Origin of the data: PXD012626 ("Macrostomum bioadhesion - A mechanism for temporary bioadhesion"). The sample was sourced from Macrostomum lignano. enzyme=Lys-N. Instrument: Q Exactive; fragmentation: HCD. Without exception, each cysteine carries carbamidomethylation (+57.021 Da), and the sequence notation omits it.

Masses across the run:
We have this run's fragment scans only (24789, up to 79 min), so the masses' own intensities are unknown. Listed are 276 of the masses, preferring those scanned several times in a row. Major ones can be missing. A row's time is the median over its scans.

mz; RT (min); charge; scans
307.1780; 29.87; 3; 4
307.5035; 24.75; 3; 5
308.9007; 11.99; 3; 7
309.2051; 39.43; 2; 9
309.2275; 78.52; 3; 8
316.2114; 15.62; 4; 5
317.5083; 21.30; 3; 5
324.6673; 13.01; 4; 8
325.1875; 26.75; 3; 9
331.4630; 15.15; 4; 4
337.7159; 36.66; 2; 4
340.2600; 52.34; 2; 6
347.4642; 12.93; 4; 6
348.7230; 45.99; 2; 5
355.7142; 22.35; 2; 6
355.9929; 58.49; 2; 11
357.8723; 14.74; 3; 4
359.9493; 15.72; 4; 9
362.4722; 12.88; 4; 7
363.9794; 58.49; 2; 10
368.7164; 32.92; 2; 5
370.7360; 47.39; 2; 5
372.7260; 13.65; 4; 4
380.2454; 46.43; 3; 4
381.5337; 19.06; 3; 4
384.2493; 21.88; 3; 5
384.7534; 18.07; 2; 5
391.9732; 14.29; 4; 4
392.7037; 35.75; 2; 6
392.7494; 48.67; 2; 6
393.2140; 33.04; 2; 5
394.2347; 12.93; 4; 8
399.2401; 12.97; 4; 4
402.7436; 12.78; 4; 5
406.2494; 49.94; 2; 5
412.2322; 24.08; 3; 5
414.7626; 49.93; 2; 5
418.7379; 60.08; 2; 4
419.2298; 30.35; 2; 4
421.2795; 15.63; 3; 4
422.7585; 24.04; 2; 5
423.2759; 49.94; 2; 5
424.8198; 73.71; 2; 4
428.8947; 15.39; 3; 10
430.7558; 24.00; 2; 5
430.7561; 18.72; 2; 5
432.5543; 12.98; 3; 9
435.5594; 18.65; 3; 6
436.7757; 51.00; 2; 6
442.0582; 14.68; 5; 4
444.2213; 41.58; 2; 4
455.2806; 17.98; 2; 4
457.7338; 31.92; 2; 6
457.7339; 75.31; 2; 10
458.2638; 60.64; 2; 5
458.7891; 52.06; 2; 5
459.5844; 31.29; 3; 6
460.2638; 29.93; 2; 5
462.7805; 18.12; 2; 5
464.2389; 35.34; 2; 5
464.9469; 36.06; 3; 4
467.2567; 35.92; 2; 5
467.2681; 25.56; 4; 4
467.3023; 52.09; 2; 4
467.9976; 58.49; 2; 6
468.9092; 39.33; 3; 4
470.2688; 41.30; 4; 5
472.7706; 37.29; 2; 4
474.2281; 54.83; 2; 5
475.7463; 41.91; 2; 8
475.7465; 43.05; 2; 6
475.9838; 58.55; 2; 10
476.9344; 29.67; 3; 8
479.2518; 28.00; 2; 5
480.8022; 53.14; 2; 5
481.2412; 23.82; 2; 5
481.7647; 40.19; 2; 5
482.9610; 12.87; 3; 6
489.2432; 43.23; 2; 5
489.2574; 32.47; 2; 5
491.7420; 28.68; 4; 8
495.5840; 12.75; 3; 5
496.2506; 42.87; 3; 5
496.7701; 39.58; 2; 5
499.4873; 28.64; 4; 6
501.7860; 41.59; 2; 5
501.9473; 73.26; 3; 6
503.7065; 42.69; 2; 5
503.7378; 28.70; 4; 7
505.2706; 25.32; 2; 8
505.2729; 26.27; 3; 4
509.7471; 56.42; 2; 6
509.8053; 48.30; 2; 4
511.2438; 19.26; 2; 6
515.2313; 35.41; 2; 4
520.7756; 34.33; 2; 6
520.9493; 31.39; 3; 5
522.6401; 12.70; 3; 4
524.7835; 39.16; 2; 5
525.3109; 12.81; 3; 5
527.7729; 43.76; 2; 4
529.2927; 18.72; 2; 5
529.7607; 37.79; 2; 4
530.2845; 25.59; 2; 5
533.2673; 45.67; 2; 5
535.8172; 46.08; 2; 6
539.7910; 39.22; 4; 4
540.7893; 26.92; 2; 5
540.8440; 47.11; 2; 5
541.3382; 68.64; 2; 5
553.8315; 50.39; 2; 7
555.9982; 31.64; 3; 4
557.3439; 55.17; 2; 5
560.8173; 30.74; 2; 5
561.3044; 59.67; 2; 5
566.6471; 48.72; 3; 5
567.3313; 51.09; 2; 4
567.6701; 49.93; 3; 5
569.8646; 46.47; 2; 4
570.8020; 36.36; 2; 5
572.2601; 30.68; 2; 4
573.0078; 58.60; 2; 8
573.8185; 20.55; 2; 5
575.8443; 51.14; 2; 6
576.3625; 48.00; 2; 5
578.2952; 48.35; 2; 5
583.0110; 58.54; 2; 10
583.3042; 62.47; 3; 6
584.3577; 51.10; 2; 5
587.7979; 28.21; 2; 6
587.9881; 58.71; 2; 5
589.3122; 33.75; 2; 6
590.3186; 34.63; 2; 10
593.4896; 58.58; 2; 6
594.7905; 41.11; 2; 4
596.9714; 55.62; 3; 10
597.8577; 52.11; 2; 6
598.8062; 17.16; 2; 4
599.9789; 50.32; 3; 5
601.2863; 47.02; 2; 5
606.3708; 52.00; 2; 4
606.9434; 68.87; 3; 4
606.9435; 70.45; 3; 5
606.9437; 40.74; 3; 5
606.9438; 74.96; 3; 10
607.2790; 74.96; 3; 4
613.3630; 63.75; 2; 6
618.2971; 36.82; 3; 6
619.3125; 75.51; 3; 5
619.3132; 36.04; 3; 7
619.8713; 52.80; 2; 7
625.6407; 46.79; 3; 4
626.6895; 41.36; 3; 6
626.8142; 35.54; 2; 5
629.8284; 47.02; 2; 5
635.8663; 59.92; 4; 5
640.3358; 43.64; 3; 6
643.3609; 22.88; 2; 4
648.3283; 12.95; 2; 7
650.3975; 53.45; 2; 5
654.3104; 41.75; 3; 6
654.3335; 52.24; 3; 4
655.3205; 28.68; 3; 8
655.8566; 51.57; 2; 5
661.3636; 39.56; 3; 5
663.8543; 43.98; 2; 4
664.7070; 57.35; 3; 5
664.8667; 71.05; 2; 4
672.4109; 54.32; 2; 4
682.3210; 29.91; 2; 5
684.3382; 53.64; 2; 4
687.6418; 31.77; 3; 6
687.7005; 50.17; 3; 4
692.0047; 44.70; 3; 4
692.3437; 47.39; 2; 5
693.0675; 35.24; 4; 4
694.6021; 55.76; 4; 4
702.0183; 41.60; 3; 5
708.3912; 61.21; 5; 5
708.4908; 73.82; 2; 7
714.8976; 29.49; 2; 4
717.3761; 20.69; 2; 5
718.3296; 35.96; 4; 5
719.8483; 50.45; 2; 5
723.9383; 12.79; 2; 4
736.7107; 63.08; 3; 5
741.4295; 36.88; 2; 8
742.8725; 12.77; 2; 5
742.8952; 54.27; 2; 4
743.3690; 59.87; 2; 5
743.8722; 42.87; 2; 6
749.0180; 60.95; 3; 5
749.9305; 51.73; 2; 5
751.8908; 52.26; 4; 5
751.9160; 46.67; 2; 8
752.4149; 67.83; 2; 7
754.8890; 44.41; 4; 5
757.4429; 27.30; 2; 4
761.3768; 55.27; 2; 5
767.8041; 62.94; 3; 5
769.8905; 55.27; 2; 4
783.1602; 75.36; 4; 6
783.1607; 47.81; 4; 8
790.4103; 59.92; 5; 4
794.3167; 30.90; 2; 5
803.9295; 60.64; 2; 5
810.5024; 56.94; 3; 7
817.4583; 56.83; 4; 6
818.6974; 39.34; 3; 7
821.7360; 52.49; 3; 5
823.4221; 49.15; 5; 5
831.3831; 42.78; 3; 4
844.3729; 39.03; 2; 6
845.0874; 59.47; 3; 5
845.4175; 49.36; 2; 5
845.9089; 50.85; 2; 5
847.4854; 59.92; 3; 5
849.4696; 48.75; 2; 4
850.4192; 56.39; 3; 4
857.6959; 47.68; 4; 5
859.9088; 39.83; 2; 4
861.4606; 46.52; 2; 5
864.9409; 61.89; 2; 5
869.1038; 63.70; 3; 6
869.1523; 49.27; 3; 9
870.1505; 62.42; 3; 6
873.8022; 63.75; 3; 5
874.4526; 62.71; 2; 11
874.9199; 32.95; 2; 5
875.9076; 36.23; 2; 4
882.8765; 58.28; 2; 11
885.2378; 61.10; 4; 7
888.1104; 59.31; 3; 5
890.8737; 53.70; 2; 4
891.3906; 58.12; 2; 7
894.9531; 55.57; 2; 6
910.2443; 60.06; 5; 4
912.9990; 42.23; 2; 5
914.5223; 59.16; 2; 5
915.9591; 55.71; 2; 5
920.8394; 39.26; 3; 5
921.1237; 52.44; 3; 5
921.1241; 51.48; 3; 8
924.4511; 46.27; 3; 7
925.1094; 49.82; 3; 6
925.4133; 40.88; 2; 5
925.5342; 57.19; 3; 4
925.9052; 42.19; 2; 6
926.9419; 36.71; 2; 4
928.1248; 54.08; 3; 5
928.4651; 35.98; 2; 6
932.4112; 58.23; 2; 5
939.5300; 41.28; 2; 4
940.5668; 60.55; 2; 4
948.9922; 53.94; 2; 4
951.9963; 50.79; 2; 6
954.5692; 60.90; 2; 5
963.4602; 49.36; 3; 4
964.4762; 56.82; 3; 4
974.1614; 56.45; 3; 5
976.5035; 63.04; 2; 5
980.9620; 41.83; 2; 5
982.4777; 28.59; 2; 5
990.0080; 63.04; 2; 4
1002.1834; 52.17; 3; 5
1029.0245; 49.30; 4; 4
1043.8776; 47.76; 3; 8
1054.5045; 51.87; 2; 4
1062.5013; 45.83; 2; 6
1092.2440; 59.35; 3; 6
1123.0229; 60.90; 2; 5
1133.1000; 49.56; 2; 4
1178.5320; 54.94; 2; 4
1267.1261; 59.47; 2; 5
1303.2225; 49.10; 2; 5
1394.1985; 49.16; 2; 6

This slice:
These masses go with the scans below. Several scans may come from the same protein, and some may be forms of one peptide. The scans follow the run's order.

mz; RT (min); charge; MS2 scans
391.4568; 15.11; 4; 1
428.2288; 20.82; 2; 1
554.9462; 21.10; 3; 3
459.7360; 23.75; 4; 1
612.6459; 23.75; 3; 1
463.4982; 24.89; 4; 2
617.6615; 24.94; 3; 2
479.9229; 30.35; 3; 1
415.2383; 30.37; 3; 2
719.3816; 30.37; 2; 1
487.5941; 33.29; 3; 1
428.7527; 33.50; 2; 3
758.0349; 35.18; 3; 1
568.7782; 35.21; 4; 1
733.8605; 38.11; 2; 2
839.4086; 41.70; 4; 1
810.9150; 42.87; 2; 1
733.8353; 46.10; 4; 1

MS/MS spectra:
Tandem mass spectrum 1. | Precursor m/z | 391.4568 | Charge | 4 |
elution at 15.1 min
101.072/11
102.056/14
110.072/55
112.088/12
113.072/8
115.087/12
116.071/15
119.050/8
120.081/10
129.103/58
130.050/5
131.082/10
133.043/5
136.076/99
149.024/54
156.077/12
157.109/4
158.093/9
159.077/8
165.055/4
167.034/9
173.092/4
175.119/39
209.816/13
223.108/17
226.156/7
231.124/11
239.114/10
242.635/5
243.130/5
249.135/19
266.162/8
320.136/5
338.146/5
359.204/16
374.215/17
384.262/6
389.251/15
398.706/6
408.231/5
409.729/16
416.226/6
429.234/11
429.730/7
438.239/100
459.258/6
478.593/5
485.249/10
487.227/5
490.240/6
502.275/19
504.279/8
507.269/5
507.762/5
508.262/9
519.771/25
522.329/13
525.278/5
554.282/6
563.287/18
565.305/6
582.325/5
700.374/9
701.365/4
Top candidate: KHTASYGTGRDTLR (prob. 0.99)
Source protein: Calcium-transporting ATPase (A0A1I8HXM0)
Fragment assignments: {"175.119": "y1", "389.251": "y3", "504.279": "y4", "359.204": "y6++", "409.729": "y7++", "519.771": "y9++", "563.287": "y10++", "266.162": "b2", "525.278": "b5", "157.109": "y1-H2O", "158.093": "y1-NH3", "700.374": "y6-NH3", "429.234": "y8-H2O++", "429.730": "y8-NH3++", "554.282": "y10-H2O++", "249.135": "b2-NH3", "507.269": "b5-H2O", "131.082": "AS-CO internal", "159.077": "AS internal", "173.092": "TA internal", "239.114": "HT internal", "110.072": "immonium H", "112.088": "immonium R-NH3", "136.076": "immonium Y"}

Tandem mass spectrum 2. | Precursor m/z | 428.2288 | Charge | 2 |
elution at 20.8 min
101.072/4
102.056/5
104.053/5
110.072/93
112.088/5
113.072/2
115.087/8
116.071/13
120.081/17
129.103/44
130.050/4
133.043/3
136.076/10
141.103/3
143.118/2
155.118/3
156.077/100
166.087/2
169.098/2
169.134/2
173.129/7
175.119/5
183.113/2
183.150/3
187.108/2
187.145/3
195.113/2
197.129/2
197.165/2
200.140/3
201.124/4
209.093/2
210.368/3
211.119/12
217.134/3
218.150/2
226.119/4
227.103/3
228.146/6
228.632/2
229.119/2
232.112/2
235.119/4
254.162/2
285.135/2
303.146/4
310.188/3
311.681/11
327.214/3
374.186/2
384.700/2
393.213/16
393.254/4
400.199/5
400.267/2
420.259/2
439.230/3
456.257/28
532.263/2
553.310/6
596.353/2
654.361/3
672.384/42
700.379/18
Top candidate: ARVEPFH (prob. 0.99)
Source protein: Calcium-transporting ATPase (A0A1I8HXM0)
Fragment assignments: {"156.077": "y1", "303.146": "y2", "400.199": "y3", "228.146": "b2", "327.214": "b3", "456.257": "b4", "228.632": "b4++", "553.310": "b5", "700.379": "b6", "285.135": "y2-H2O", "211.119": "b2-NH3", "310.188": "b3-NH3", "439.230": "b4-NH3", "672.384": "a6", "201.124": "VE-CO internal", "209.093": "EP-H2O internal", "227.103": "EP internal", "229.119": "VE internal", "102.056": "immonium E", "110.072": "immonium H", "112.088": "immonium R-NH3", "120.081": "immonium F"}

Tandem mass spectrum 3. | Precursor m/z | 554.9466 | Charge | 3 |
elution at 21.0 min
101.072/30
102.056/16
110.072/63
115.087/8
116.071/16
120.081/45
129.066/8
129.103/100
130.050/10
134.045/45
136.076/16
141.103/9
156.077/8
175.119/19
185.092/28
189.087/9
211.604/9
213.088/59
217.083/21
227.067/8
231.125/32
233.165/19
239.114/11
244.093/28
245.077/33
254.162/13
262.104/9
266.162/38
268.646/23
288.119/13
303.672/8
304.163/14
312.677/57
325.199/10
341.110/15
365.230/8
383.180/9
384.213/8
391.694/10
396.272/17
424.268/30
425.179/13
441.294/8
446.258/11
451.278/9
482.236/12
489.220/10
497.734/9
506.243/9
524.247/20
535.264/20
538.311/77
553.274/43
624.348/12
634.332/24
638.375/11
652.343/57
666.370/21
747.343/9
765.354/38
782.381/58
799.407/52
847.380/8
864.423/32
Top candidate: KHTDAVPDPRAVNQD (prob. 0.99)
Source protein: Calcium-transporting ATPase (A0A1I8HXM0)
Fragment assignments: {"134.045": "y1", "262.104": "y2", "799.407": "y7", "506.243": "y9++", "266.162": "b2", "482.236": "b4", "553.274": "b5", "652.343": "b6", "864.423": "b8", "244.093": "y2-H2O", "245.077": "y2-NH3", "782.381": "y7-NH3", "391.694": "y7-NH3++", "497.734": "y9-NH3++", "535.264": "b5-H2O", "634.332": "b6-H2O", "624.348": "a6", "288.119": "TDA internal", "325.199": "PRA internal", "424.268": "PRAV internal", "425.179": "HTDA internal", "538.311": "PRAVN internal", "666.370": "PRAVNQ internal", "101.072": "immonium Q", "110.072": "immonium H"}

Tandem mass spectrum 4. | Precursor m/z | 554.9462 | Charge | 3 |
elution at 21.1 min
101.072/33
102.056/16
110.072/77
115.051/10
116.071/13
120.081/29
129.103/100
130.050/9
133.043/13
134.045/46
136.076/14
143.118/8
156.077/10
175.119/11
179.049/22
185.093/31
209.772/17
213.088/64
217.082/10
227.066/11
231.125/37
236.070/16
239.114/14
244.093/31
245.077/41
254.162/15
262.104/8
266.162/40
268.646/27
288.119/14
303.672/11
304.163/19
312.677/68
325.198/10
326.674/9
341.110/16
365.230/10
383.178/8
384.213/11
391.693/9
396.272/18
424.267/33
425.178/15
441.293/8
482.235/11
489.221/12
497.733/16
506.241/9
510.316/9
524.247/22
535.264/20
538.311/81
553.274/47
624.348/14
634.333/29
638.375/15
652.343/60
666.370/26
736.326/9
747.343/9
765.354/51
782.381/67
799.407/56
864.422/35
Same precursor as scan 3 and at about the same time. The peaks in common include that scan's b2, b4, b5, b6, b8, y1, y2 and y7.
Top candidate: KHTDAVPDPRAVNQD (prob. 0.99)
Source protein: Calcium-transporting ATPase (A0A1I8HXM0)
Fragment assignments: {"134.045": "y1", "262.104": "y2", "799.407": "y7", "266.162": "b2", "482.235": "b4", "553.274": "b5", "652.343": "b6", "326.674": "b6++", "864.422": "b8", "244.093": "y2-H2O", "245.077": "y2-NH3", "782.381": "y7-NH3", "391.693": "y7-NH3++", "497.733": "y9-NH3++", "535.264": "b5-H2O", "634.333": "b6-H2O", "624.348": "a6", "288.119": "TDA internal", "325.198": "PRA internal", "424.267": "PRAV internal", "425.178": "HTDA internal", "538.311": "PRAVN internal", "666.370": "PRAVNQ internal", "101.072": "immonium Q", "110.072": "immonium H"}

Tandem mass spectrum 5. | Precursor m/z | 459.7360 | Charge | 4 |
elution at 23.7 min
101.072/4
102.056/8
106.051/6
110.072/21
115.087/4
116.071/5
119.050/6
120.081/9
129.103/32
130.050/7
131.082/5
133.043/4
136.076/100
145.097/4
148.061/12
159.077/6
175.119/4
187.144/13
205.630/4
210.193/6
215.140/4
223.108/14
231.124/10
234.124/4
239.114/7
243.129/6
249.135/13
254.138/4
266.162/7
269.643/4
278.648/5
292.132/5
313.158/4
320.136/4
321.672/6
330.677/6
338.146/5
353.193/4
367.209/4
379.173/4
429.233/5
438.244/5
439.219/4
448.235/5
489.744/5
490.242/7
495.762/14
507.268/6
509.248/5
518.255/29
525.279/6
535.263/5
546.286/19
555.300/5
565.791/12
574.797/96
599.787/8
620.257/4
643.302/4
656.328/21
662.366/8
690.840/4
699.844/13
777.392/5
Compared with scan 1, this peptide measures about 273.12 Da heavier. Shared peaks include that scan's b2 and b5. Shifted by that mass, divided by the ion's charge: that scan's y1 to 448.235 (y3 here), y3 to 662.366 (y5 here), y4 to 777.392 (y6 here), y6++ to 495.762 (y8++ here), y7++ to 546.286 (y9++ here).
Top candidate: KHTASYGTGRDTLRCL (prob. 0.99)
Source protein: Calcium-transporting ATPase (A0A1I8HXM0)
Fragment assignments: {"292.132": "y2", "448.235": "y3", "662.366": "y5", "777.392": "y6", "495.762": "y8++", "546.286": "y9++", "574.797": "y10++", "656.328": "y11++", "699.844": "y12++", "266.162": "b2", "367.209": "b3", "438.244": "b4", "525.279": "b5", "565.791": "y10-H2O++", "690.840": "y12-H2O++", "249.135": "b2-NH3", "507.268": "b5-H2O", "254.138": "b5-H2O++", "131.082": "AS-CO internal", "159.077": "AS internal", "187.144": "TL-CO internal", "215.140": "TL internal", "239.114": "HT internal", "110.072": "immonium H", "133.043": "immonium C(cam)", "136.076": "immonium Y"}

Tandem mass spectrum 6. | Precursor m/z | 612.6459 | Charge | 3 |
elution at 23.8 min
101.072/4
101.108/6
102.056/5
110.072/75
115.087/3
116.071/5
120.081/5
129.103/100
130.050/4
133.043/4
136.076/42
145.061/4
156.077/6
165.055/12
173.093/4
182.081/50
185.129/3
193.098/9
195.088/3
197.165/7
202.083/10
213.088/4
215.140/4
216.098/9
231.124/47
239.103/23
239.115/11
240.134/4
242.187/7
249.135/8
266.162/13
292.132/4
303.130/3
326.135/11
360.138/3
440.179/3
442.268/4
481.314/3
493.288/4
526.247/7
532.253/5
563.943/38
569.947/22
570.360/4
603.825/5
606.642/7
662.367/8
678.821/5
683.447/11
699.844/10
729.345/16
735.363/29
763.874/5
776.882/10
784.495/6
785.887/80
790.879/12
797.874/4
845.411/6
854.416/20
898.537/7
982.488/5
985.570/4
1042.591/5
The same neutral mass as scan 5, in a different charge state and at about the same time. Recurring here: scan 5's b2, y2, y5 and y12++.
Top candidate: KHTASYGTGRDTLRCL (prob. 0.90)
Source protein: Calcium-transporting ATPase (A0A1I8HXM0)
Fragment assignments: {"292.132": "y2", "662.367": "y5", "699.844": "y12++", "735.363": "y13++", "785.887": "y14++", "854.416": "y15++", "569.947": "y15+++", "266.162": "b2", "776.882": "y14-H2O++", "845.411": "y15-H2O++", "249.135": "b2-NH3", "101.108": "a1", "606.642": "p-H2O+++", "216.098": "GTG internal", "110.072": "immonium H", "133.043": "immonium C(cam)", "136.076": "immonium Y"}

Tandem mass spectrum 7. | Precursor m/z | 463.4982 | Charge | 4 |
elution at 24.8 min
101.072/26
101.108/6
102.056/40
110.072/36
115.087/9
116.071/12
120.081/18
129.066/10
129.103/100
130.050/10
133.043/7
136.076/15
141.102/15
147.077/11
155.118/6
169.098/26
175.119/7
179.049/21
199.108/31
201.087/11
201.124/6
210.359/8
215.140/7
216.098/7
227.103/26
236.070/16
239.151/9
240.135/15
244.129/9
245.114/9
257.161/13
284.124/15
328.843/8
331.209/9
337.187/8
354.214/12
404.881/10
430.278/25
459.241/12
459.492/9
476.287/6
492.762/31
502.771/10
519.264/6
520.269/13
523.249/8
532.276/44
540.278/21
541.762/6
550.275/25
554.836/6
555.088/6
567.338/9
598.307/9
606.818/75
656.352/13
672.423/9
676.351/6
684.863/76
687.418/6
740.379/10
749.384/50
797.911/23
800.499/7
Top candidate: KGAPEGVLDRCTHVRVG (prob. 0.99)
Source protein: Calcium-transporting ATPase (A0A1I8HXM0)
Fragment assignments: {"331.209": "y3", "430.278": "y4", "567.338": "y5", "492.762": "y8++", "328.843": "y8+++", "550.275": "y9++", "606.818": "y10++", "404.881": "y10+++", "656.352": "y11++", "684.863": "y12++", "749.384": "y13++", "797.911": "y14++", "532.276": "y14+++", "257.161": "b3", "354.214": "b4", "540.278": "b6", "541.762": "y9-NH3++", "598.307": "y10-NH3++", "676.351": "y12-NH3++", "740.379": "y13-H2O++", "169.098": "b2-NH3", "239.151": "b3-H2O", "240.135": "b3-NH3", "337.187": "b4-NH3", "523.249": "b6-NH3", "101.108": "a1", "459.241": "p-NH3++++", "101.072": "GA-CO internal", "129.066": "GA internal", "199.108": "PE-CO internal", "227.103": "PE internal", "284.124": "PEG internal", "102.056": "immonium E", "110.072": "immonium H", "133.043": "immonium C(cam)", "459.492": "p-NH3++++ isotope"}

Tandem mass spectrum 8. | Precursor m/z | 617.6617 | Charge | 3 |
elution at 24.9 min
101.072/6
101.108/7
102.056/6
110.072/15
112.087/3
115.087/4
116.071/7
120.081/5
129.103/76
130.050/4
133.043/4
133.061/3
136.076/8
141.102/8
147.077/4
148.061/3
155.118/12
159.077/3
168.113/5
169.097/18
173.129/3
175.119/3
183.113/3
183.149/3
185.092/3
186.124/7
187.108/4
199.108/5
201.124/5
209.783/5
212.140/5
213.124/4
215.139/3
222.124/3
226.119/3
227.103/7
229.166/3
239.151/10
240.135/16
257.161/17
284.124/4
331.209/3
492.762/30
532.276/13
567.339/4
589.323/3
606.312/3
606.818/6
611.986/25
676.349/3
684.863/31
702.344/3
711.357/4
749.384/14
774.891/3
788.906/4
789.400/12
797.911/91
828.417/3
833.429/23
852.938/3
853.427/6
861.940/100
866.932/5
The same neutral mass as scan 7, in a different charge state and at about the same time. The peaks in common include that scan's y3, y5, y8++, y10++, y12++, y13++, y14++ and y14+++.
Top candidate: KGAPEGVLDRCTHVRVG (prob. 0.99)
Source protein: Calcium-transporting ATPase (A0A1I8HXM0)
Fragment assignments: {"331.209": "y3", "567.339": "y5", "828.417": "y7", "492.762": "y8++", "606.818": "y10++", "684.863": "y12++", "749.384": "y13++", "797.911": "y14++", "532.276": "y14+++", "833.429": "y15++", "861.940": "y16++", "186.124": "b2", "257.161": "b3", "711.357": "b13++", "676.349": "y12-NH3++", "788.906": "y14-H2O++", "789.400": "y14-NH3++", "852.938": "y16-H2O++", "853.427": "y16-NH3++", "168.113": "b2-H2O", "169.097": "b2-NH3", "239.151": "b3-H2O", "240.135": "b3-NH3", "702.344": "b13-H2O++", "101.108": "a1", "229.166": "a3", "611.986": "p-NH3+++", "199.108": "PE-CO internal", "226.119": "GAP internal", "227.103": "PE internal", "284.124": "PEG internal", "102.056": "immonium E", "110.072": "immonium H", "112.087": "immonium R-NH3", "133.043": "immonium C(cam)"}

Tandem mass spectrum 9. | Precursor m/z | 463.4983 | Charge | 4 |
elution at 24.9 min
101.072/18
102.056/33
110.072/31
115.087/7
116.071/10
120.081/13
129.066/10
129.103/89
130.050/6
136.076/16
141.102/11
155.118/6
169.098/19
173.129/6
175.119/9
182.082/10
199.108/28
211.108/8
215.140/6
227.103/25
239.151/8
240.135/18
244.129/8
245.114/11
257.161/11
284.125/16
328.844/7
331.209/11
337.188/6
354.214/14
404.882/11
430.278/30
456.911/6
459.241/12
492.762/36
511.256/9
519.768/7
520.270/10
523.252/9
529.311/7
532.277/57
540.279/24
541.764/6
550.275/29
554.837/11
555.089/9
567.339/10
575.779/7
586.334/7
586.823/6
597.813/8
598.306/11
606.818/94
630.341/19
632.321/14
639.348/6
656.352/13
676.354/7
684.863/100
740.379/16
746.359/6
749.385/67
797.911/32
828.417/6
The same precursor as scan 7 and at about the same time. Recurring here: scan 7's y9++, y10++, y10+++, y11++, y12++, y13++, y14++ and y14+++.
Top candidate: KGAPEGVLDRCTHVRVG (prob. 0.99)
Source protein: Calcium-transporting ATPase (A0A1I8HXM0)
Fragment assignments: {"331.209": "y3", "430.278": "y4", "567.339": "y5", "828.417": "y7", "492.762": "y8++", "328.844": "y8+++", "550.275": "y9++", "606.818": "y10++", "404.882": "y10+++", "656.352": "y11++", "684.863": "y12++", "456.911": "y12+++", "749.385": "y13++", "797.911": "y14++", "532.277": "y14+++", "257.161": "b3", "354.214": "b4", "540.279": "b6", "639.348": "b7", "541.764": "y9-NH3++", "597.813": "y10-H2O++", "598.306": "y10-NH3++", "676.354": "y12-NH3++", "740.379": "y13-H2O++", "169.098": "b2-NH3", "239.151": "b3-H2O", "240.135": "b3-NH3", "337.188": "b4-NH3", "523.252": "b6-NH3", "459.241": "p-NH3++++", "101.072": "GA-CO internal", "129.066": "GA internal", "199.108": "PE-CO internal", "227.103": "PE internal", "284.125": "PEG internal", "102.056": "immonium E", "110.072": "immonium H"}

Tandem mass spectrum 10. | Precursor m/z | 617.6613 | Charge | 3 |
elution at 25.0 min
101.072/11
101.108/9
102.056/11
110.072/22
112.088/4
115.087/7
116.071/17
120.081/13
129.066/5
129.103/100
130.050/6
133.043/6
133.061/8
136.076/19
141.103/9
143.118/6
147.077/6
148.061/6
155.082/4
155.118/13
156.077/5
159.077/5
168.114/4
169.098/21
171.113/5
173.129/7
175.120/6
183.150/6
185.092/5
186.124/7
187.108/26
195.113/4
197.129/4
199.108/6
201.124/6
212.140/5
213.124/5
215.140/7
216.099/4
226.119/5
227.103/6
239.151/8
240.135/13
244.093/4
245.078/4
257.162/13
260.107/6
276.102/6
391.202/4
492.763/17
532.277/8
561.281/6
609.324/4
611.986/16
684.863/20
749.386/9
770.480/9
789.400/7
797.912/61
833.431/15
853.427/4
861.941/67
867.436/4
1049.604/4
The same precursor as scan 8 and at about the same time. Shared peaks include that scan's b3, y8++, y12++, y13++, y14++, y14+++, y15++ and y16++.
Top candidate: KGAPEGVLDRCTHVRVG (prob. 0.90)
Source protein: Calcium-transporting ATPase (A0A1I8HXM0)
Fragment assignments: {"492.763": "y8++", "684.863": "y12++", "749.386": "y13++", "797.912": "y14++", "532.277": "y14+++", "833.431": "y15++", "861.941": "y16++", "186.124": "b2", "257.162": "b3", "789.400": "y14-NH3++", "853.427": "y16-NH3++", "168.114": "b2-H2O", "169.098": "b2-NH3", "239.151": "b3-H2O", "240.135": "b3-NH3", "101.108": "a1", "611.986": "p-NH3+++", "101.072": "GA-CO internal", "129.066": "GA internal", "199.108": "PE-CO internal", "226.119": "GAP internal", "227.103": "PE internal", "102.056": "immonium E", "110.072": "immonium H", "112.088": "immonium R-NH3", "133.043": "immonium C(cam)"}

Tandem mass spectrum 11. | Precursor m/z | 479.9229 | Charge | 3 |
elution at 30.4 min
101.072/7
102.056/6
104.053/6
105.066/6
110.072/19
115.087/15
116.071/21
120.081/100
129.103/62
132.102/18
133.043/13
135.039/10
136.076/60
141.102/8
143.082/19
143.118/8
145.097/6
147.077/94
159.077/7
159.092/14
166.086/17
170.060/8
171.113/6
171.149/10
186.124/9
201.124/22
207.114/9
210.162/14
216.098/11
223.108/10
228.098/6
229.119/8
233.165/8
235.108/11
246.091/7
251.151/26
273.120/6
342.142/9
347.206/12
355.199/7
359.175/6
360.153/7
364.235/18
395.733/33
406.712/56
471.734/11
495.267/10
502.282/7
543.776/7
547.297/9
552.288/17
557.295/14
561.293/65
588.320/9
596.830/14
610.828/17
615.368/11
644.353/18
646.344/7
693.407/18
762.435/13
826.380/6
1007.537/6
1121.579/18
Top candidate: KKNMLFSGTNVAAG (prob. 0.99)
Source protein: Calcium-transporting ATPase (A0A1I8HXM0)
Fragment assignments: {"147.077": "y2", "129.103": "b2++", "186.124": "b3++", "502.282": "b4", "615.368": "b5", "762.435": "b6", "1007.537": "b9", "1121.579": "b10", "561.293": "b10++", "610.828": "b11++", "646.344": "b12++", "495.267": "b9-H2O++", "552.288": "b10-H2O++", "273.120": "GTN internal", "359.175": "NML internal", "360.153": "SGTN internal", "104.053": "immonium M", "120.081": "immonium F"}

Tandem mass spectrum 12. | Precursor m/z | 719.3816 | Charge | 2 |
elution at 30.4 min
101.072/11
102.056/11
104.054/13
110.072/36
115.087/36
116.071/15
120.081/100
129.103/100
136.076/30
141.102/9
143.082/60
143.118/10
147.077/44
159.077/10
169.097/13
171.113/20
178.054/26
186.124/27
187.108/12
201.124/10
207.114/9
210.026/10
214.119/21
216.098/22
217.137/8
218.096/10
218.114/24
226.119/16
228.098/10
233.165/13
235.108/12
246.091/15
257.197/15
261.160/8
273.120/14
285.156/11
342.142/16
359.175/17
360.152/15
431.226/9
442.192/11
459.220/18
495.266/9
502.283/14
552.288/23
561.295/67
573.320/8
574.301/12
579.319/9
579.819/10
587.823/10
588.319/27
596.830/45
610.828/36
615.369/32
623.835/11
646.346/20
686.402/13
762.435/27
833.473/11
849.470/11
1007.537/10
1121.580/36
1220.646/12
Same neutral mass as scan 11, at another charge and at about the same time. Shared peaks include that scan's b5, b6, b9, b10, b10++, b11++, b12++ and y2.
Top candidate: KKNMLFSGTNVAAG (prob. 0.99)
Source protein: Calcium-transporting ATPase (A0A1I8HXM0)
Fragment assignments: {"147.077": "y2", "218.114": "y3", "431.226": "y5", "257.197": "b2", "502.283": "b4", "615.369": "b5", "762.435": "b6", "849.470": "b7", "1007.537": "b9", "1121.580": "b10", "561.295": "b10++", "1220.646": "b11", "610.828": "b11++", "646.346": "b12++", "495.266": "b9-H2O++", "552.288": "b10-H2O++", "273.120": "GTN internal", "285.156": "NVA internal", "359.175": "NML internal", "360.152": "SGTN internal", "104.054": "immonium M", "120.081": "immonium F"}

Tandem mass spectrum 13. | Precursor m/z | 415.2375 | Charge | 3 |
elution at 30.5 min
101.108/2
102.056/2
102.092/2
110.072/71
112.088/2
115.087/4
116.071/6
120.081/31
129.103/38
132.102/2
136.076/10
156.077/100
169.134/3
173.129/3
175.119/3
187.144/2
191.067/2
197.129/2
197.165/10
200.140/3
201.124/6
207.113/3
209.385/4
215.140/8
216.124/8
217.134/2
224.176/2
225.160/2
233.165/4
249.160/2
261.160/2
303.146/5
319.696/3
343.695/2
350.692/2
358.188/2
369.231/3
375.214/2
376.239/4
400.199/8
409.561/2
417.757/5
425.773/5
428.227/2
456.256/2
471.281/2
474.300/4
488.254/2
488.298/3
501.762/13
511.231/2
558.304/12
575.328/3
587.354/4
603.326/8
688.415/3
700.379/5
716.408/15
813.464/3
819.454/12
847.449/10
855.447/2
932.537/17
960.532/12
Relative to scan 2, this peptide measures about 388.25 Da heavier. Shared peaks include that scan's y1, y2 and y3.
Top candidate: KLFARVEPFH (prob. 0.99)
Source protein: Calcium-transporting ATPase (A0A1I8HXM0)
Fragment assignments: {"156.077": "y1", "303.146": "y2", "400.199": "y3", "855.447": "y7", "428.227": "y7++", "501.762": "y8++", "558.304": "y9++", "471.281": "b8++", "511.231": "y4-H2O", "224.176": "b2-H2O", "225.160": "b2-NH3", "101.108": "a1", "409.561": "p-NH3+++", "233.165": "LF-CO internal", "261.160": "LF internal", "375.214": "FAR internal", "456.256": "ARVE internal", "488.298": "LFAR internal", "102.056": "immonium E", "110.072": "immonium H", "112.088": "immonium R-NH3", "120.081": "immonium F"}

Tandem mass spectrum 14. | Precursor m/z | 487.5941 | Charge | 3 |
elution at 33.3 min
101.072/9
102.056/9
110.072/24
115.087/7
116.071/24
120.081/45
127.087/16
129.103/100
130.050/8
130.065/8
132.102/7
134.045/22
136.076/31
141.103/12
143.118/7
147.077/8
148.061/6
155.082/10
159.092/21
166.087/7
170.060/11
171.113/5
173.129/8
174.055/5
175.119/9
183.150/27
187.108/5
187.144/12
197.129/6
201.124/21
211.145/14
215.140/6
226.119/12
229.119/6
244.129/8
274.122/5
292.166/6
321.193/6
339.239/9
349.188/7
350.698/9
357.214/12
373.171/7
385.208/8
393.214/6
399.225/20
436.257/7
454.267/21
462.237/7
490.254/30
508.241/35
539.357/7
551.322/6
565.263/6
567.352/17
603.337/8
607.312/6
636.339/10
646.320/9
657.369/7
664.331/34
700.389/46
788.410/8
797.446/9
Top candidate: KYTDVGPPIKDLD (prob. 0.99)
Source protein: Calcium-transporting ATPase (A0A1I8HXM0)
Fragment assignments: {"134.045": "y1", "490.254": "y4", "603.337": "y5", "700.389": "y6", "350.698": "y6++", "797.446": "y7", "399.225": "y7++", "292.166": "b2", "393.214": "b3", "508.241": "b4", "607.312": "b5", "664.331": "b6", "229.119": "y2-H2O", "646.320": "b6-H2O", "636.339": "a6", "339.239": "PIK internal", "357.214": "IKD internal", "373.171": "TDVG internal", "454.267": "PIKD internal", "551.322": "PPIKD internal", "567.352": "PIKDL internal", "136.076": "immonium Y"}

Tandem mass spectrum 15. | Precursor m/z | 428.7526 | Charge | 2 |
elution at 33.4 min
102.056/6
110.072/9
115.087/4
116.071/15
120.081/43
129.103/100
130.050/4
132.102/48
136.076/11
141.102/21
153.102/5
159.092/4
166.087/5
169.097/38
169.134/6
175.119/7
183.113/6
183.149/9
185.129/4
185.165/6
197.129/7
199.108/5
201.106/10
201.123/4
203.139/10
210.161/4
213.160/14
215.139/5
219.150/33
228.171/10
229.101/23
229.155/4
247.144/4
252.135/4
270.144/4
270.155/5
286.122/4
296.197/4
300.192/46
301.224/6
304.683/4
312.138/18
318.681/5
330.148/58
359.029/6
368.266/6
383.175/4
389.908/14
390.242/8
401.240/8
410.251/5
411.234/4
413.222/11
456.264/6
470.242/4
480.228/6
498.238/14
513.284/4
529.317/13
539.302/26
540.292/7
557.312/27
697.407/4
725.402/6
Top candidate: KVPMTPAL (prob. 0.95)
Source protein: Calcium-transporting ATPase (A0A1I8HXM0)
Fragment assignments: {"132.102": "y1", "203.139": "y2", "300.192": "y3", "401.240": "y4", "228.171": "b2", "456.264": "b4", "557.312": "b5", "725.402": "b7", "185.129": "y2-H2O", "210.161": "b2-H2O", "539.302": "b5-H2O", "270.155": "b5-H2O++", "318.681": "b6-H2O++", "529.317": "a5", "697.407": "a7", "252.135": "TPA-H2O internal", "270.144": "TPA internal", "312.138": "PMT-H2O internal", "330.148": "PMT internal", "498.238": "PMTPA internal"}

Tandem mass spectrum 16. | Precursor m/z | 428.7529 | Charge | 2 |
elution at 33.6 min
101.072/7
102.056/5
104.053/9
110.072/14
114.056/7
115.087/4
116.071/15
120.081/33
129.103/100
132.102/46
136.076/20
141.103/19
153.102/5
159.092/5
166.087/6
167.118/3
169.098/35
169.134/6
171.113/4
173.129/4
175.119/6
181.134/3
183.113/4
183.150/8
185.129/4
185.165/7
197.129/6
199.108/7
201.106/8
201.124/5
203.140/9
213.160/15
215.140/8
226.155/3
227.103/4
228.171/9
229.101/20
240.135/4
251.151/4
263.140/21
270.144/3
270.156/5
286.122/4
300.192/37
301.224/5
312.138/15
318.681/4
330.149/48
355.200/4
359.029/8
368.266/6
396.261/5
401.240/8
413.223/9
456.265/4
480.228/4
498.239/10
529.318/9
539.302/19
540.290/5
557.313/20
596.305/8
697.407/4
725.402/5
Same precursor as scan 15 and at about the same time. Shared peaks include scan 15's b2, b4, b5, b7, y1, y2, y3 and y4.
Top candidate: KVPMTPAL (prob. 0.95)
Source protein: Calcium-transporting ATPase (A0A1I8HXM0)
Fragment assignments: {"132.102": "y1", "203.140": "y2", "300.192": "y3", "401.240": "y4", "228.171": "b2", "456.265": "b4", "557.313": "b5", "725.402": "b7", "185.129": "y2-H2O", "539.302": "b5-H2O", "540.290": "b5-NH3", "270.156": "b5-H2O++", "318.681": "b6-H2O++", "529.318": "a5", "697.407": "a7", "270.144": "TPA internal", "312.138": "PMT-H2O internal", "330.149": "PMT internal", "498.239": "PMTPA internal", "104.053": "immonium M"}

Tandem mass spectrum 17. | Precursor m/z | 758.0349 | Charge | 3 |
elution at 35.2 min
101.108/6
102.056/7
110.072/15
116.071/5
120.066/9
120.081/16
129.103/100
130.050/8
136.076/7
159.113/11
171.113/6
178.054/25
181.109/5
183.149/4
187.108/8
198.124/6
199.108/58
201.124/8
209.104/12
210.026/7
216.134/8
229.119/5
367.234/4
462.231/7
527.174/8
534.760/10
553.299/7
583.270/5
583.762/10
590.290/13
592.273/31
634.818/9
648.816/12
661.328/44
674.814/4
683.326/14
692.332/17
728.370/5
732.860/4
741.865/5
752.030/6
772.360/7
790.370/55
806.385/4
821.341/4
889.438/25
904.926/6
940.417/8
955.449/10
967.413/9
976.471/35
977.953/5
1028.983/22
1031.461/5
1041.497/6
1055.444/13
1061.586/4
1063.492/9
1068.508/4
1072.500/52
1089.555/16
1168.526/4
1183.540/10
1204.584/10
Top candidate: KSFTGREFDDLSVEAQRDAT (prob. 0.99)
Source protein: Calcium-transporting ATPase (A0A1I8HXM0)
Fragment assignments: {"120.066": "y1", "462.231": "y4", "590.290": "y5", "661.328": "y6", "790.370": "y7", "889.438": "y8", "976.471": "y9", "1089.555": "y10", "1204.584": "y11", "904.926": "y16++", "955.449": "y17++", "1028.983": "y18++", "1072.500": "y19++", "216.134": "b2", "1068.508": "b9", "534.760": "b9++", "1183.540": "b10", "592.273": "b10++", "648.816": "b11++", "692.332": "b12++", "741.865": "b13++", "806.385": "b14++", "1041.497": "b18++", "102.056": "y1-H2O", "772.360": "y7-H2O", "1063.492": "y19-H2O++", "198.124": "b2-H2O", "199.108": "b2-NH3", "583.270": "b10-H2O++", "583.762": "b10-NH3++", "683.326": "b12-H2O++", "732.860": "b13-H2O++", "101.108": "a1", "752.030": "p-H2O+++", "159.113": "SV-CO internal", "187.108": "SV internal", "201.124": "LS internal", "229.119": "DL internal", "120.081": "immonium F"}

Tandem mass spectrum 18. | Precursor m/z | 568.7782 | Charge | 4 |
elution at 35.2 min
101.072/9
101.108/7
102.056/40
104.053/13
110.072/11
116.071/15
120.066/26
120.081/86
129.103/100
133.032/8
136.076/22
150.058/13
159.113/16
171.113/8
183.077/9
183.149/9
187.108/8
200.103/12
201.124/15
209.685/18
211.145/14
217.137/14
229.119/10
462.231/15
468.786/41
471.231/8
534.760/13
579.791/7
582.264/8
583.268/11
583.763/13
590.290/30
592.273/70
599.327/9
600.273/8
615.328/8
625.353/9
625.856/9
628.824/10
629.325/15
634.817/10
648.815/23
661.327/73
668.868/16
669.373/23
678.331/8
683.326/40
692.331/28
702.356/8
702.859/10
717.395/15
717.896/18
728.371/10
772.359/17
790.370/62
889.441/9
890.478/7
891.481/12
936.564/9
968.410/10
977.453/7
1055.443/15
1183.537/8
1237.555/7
The same neutral mass as scan 17, at another charge and at about the same time. Recurring here: that scan's b11++, b12++, y1, y4, y5, y6, y7 and y8.
Top candidate: KSFTGREFDDLSVEAQRDAT (prob. 0.90)
Source protein: Calcium-transporting ATPase (A0A1I8HXM0)
Fragment assignments: {"120.066": "y1", "462.231": "y4", "590.290": "y5", "661.327": "y6", "790.370": "y7", "889.441": "y8", "534.760": "b9++", "1183.537": "b10", "592.273": "b10++", "648.815": "b11++", "692.331": "b12++", "102.056": "y1-H2O", "772.359": "y7-H2O", "583.268": "b10-H2O++", "583.763": "b10-NH3++", "683.326": "b12-H2O++", "101.108": "a1", "159.113": "SV-CO internal", "187.108": "SV internal", "200.103": "AQ internal", "201.124": "LS internal", "229.119": "DL internal", "471.231": "AQRD internal", "101.072": "immonium Q", "120.081": "immonium F"}

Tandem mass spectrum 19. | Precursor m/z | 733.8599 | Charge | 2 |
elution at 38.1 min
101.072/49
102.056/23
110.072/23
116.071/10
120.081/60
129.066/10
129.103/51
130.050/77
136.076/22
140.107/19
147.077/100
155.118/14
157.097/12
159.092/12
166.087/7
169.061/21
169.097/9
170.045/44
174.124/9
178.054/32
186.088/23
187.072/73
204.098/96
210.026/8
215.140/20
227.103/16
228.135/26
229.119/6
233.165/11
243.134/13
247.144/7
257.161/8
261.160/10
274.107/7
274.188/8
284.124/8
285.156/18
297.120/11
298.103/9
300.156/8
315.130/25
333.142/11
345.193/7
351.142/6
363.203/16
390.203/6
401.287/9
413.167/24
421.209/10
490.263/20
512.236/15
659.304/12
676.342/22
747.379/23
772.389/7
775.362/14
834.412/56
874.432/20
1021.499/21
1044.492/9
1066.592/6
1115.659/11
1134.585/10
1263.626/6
Top candidate: KYAPEGEVFLEGQ (prob. 0.90)
Source protein: Calcium-transporting ATPase (A0A1I8HXM0)
Fragment assignments: {"147.077": "y1", "204.098": "y2", "333.142": "y3", "363.203": "b3", "775.362": "b7", "874.432": "b8", "1021.499": "b9", "1134.585": "b10", "1263.626": "b11", "129.066": "y1-H2O", "130.050": "y1-NH3", "186.088": "y2-H2O", "187.072": "y2-NH3", "315.130": "y3-H2O", "345.193": "b3-H2O", "169.097": "AP internal", "215.140": "LE-CO internal", "227.103": "PE internal", "229.119": "EV internal", "233.165": "FL-CO internal", "243.134": "LE internal", "247.144": "VF internal", "261.160": "FL internal", "284.124": "PEG internal", "300.156": "LEG internal", "390.203": "FLE internal", "413.167": "PEGE internal", "512.236": "PEGEV internal", "659.304": "PEGEVF internal", "101.072": "immonium Q", "102.056": "immonium E", "120.081": "immonium F", "136.076": "immonium Y"}

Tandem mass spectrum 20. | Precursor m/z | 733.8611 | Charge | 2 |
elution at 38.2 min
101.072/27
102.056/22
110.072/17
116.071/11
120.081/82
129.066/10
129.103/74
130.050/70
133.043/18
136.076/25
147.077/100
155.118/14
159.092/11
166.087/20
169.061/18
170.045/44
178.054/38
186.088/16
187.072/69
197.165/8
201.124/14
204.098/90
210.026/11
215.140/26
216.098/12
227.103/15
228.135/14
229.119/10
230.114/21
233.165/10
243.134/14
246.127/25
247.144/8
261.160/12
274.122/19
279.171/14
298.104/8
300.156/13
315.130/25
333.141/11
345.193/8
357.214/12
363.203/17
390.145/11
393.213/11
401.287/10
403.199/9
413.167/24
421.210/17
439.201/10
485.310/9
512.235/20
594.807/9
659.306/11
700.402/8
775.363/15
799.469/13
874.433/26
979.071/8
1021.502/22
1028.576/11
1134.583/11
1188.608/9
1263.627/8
Same precursor as scan 19 and at about the same time. The peaks in common include that scan's b7, b8, b9, b10, b11, y1, y2 and y3.
Top candidate: KYAPEGEVFLEGQ (prob. 0.99)
Source protein: Calcium-transporting ATPase (A0A1I8HXM0)
Fragment assignments: {"147.077": "y1", "204.098": "y2", "333.141": "y3", "363.203": "b3", "775.363": "b7", "874.433": "b8", "1021.502": "b9", "1134.583": "b10", "1263.627": "b11", "129.066": "y1-H2O", "130.050": "y1-NH3", "186.088": "y2-H2O", "187.072": "y2-NH3", "315.130": "y3-H2O", "345.193": "b3-H2O", "201.124": "EV-CO internal", "215.140": "LE-CO internal", "227.103": "PE internal", "229.119": "EV internal", "233.165": "FL-CO internal", "243.134": "LE internal", "247.144": "VF internal", "261.160": "FL internal", "300.156": "LEG internal", "413.167": "PEGE internal", "512.235": "PEGEV internal", "659.306": "PEGEVF internal", "101.072": "immonium Q", "102.056": "immonium E", "120.081": "immonium F", "136.076": "immonium Y"}

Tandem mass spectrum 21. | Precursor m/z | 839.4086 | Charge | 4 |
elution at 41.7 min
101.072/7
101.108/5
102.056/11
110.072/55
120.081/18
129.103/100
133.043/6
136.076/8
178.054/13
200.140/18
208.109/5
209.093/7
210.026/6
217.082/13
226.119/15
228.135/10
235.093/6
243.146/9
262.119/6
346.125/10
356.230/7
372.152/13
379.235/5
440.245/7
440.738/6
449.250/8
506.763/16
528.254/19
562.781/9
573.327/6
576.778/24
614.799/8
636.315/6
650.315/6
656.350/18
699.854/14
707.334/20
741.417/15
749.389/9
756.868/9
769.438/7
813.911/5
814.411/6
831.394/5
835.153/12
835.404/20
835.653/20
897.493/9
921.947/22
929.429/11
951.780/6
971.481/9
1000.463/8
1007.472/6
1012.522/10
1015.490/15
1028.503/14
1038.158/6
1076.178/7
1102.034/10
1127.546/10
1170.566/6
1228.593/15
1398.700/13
Top candidate: KNIEQCLEHFNVSEEVGLTDDQIKRHSE (prob. 0.99)
Source protein: Calcium-transporting ATPase (A0A1I8HXM0)
Fragment assignments: {"235.093": "y2", "372.152": "y3", "528.254": "y4", "656.350": "y5", "769.438": "y6", "897.493": "y7", "449.250": "y7++", "1012.522": "y8", "506.763": "y8++", "1127.546": "y9", "1228.593": "y10", "614.799": "y10++", "1398.700": "y12", "699.854": "y12++", "749.389": "y13++", "813.911": "y14++", "921.947": "y16++", "971.481": "y17++", "1028.503": "y18++", "1102.034": "y19++", "1170.566": "y20++", "1000.463": "y25+++", "1038.158": "y26+++", "1076.178": "y27+++", "243.146": "b2", "356.230": "b3", "1015.490": "b8", "576.778": "b9++", "650.315": "b10++", "707.334": "b11++", "756.868": "b12++", "929.429": "b15++", "1007.472": "b17++", "217.082": "y2-H2O", "440.245": "y7-H2O++", "440.738": "y7-NH3++", "226.119": "b2-NH3", "101.108": "a1", "835.153": "p-NH3++++", "200.140": "NI-CO internal", "228.135": "NI internal", "262.119": "FN internal", "346.125": "SEE internal", "101.072": "immonium Q", "102.056": "immonium E", "110.072": "immonium H", "120.081": "immonium F", "133.043": "immonium C(cam)", "814.411": "y14++ isotope", "835.404": "p-NH3++++ isotope", "835.653": "p-NH3++++ 2nd isotope"}

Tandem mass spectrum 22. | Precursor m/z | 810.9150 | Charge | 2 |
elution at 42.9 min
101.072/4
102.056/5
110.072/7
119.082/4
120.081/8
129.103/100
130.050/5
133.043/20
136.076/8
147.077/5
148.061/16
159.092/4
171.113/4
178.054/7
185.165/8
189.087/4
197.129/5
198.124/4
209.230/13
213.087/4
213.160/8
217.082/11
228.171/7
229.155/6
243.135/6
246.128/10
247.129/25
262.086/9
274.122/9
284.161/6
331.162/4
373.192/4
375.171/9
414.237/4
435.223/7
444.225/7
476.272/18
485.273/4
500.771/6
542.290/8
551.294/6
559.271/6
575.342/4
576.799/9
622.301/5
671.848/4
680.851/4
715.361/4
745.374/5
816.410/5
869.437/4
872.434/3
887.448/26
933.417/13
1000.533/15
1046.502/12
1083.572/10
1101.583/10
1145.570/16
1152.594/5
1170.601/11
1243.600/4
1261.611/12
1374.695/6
Top candidate: KVGEATETALTCLVE (prob. 0.99)
Source protein: Calcium-transporting ATPase (A0A1I8HXM0)
Fragment assignments: {"148.061": "y1", "247.129": "y2", "228.171": "b2", "414.237": "b4", "485.273": "b5", "715.361": "b7", "816.410": "b8", "887.448": "b9", "444.225": "b9++", "1000.533": "b10", "500.771": "b10++", "1101.583": "b11", "551.294": "b11++", "1261.611": "b12", "1374.695": "b13", "130.050": "y1-H2O", "869.437": "b9-H2O", "435.223": "b9-H2O++", "1083.572": "b11-H2O", "542.290": "b11-H2O++", "1243.600": "b12-H2O", "622.301": "b12-H2O++", "373.192": "CLV internal", "375.171": "LTC internal", "102.056": "immonium E", "133.043": "immonium C(cam)"}
Probably co-isolated: KSDLDSTADLVKSEL [z=2] - b3 331.162, y4 476.272, b5 559.271, y5 575.342, b9 933.417, b10 1046.502, b11 1145.570

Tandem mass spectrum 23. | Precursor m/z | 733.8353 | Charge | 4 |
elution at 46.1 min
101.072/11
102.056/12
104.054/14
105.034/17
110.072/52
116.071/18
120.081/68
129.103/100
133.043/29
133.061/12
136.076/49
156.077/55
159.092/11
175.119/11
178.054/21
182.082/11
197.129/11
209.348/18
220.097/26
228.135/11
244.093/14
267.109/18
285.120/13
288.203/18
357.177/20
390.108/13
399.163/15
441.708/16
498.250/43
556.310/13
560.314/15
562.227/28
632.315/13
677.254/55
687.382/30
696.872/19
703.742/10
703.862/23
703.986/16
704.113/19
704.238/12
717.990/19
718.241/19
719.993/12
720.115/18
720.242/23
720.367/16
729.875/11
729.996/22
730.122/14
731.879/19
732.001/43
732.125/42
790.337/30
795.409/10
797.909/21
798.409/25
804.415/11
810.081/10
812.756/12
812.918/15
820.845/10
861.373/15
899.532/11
Top candidate: KQDALIELAHICAMCNDSAIDYNEH with an M+1 precursor (prob. 0.90)
Source protein: Calcium-transporting ATPase (A0A1I8HXM0)
Fragment assignments: {"156.077": "y1", "285.120": "y2", "399.163": "y3", "562.227": "y4", "677.254": "y5", "790.337": "y6", "861.373": "y7", "556.310": "b5", "560.314": "b10++", "696.872": "b12++", "797.909": "b14++", "267.109": "y2-H2O", "390.108": "CND internal", "101.072": "immonium Q", "102.056": "immonium E", "104.054": "immonium M", "110.072": "immonium H", "133.043": "immonium C(cam)", "136.076": "immonium Y", "798.409": "b14++ isotope"}

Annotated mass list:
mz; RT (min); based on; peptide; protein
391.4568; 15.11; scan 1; KHTASYGTGRDTLR; Calcium-transporting ATPase (A0A1I8HXM0)
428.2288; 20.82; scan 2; ARVEPFH; Calcium-transporting ATPase (A0A1I8HXM0)
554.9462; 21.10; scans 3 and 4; KHTDAVPDPRAVNQD; Calcium-transporting ATPase (A0A1I8HXM0)
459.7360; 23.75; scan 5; KHTASYGTGRDTLRCL; Calcium-transporting ATPase (A0A1I8HXM0)
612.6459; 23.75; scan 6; KHTASYGTGRDTLRCL; Calcium-transporting ATPase (A0A1I8HXM0)
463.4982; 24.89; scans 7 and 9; KGAPEGVLDRCTHVRVG; Calcium-transporting ATPase (A0A1I8HXM0)
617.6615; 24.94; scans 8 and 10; KGAPEGVLDRCTHVRVG; Calcium-transporting ATPase (A0A1I8HXM0)
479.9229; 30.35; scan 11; KKNMLFSGTNVAAG; Calcium-transporting ATPase (A0A1I8HXM0)
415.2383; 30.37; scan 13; KLFARVEPFH; Calcium-transporting ATPase (A0A1I8HXM0)
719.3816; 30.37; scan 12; KKNMLFSGTNVAAG; Calcium-transporting ATPase (A0A1I8HXM0)
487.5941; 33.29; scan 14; KYTDVGPPIKDLD; Calcium-transporting ATPase (A0A1I8HXM0)
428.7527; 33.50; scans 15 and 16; KVPMTPAL; Calcium-transporting ATPase (A0A1I8HXM0)
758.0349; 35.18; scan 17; KSFTGREFDDLSVEAQRDAT; Calcium-transporting ATPase (A0A1I8HXM0)
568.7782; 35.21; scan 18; KSFTGREFDDLSVEAQRDAT; Calcium-transporting ATPase (A0A1I8HXM0)
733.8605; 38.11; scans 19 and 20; KYAPEGEVFLEGQ; Calcium-transporting ATPase (A0A1I8HXM0)
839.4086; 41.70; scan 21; KNIEQCLEHFNVSEEVGLTDDQIKRHSE; Calcium-transporting ATPase (A0A1I8HXM0)
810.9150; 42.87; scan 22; KVGEATETALTCLVE; Calcium-transporting ATPase (A0A1I8HXM0)
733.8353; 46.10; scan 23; KQDALIELAHICAMCNDSAIDYNEH with an M+1 precursor; Calcium-transporting ATPase (A0A1I8HXM0)

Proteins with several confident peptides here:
- Scans 1, 2, 3, 4, 5, 6, 7, 8, 9, 10, 11, 12, 13, 14, 15, 16, 17, 18, 19, 20, 21, 22 and 23: 14 peptides of Calcium-transporting ATPase (A0A1I8HXM0). These scans cover residues 43-70, 225-253, 423-435, 441-465, 471-485, 542-558, 561-568, 574-589, 678-697, 701-710 and 1012-1024 of its 1024 residues.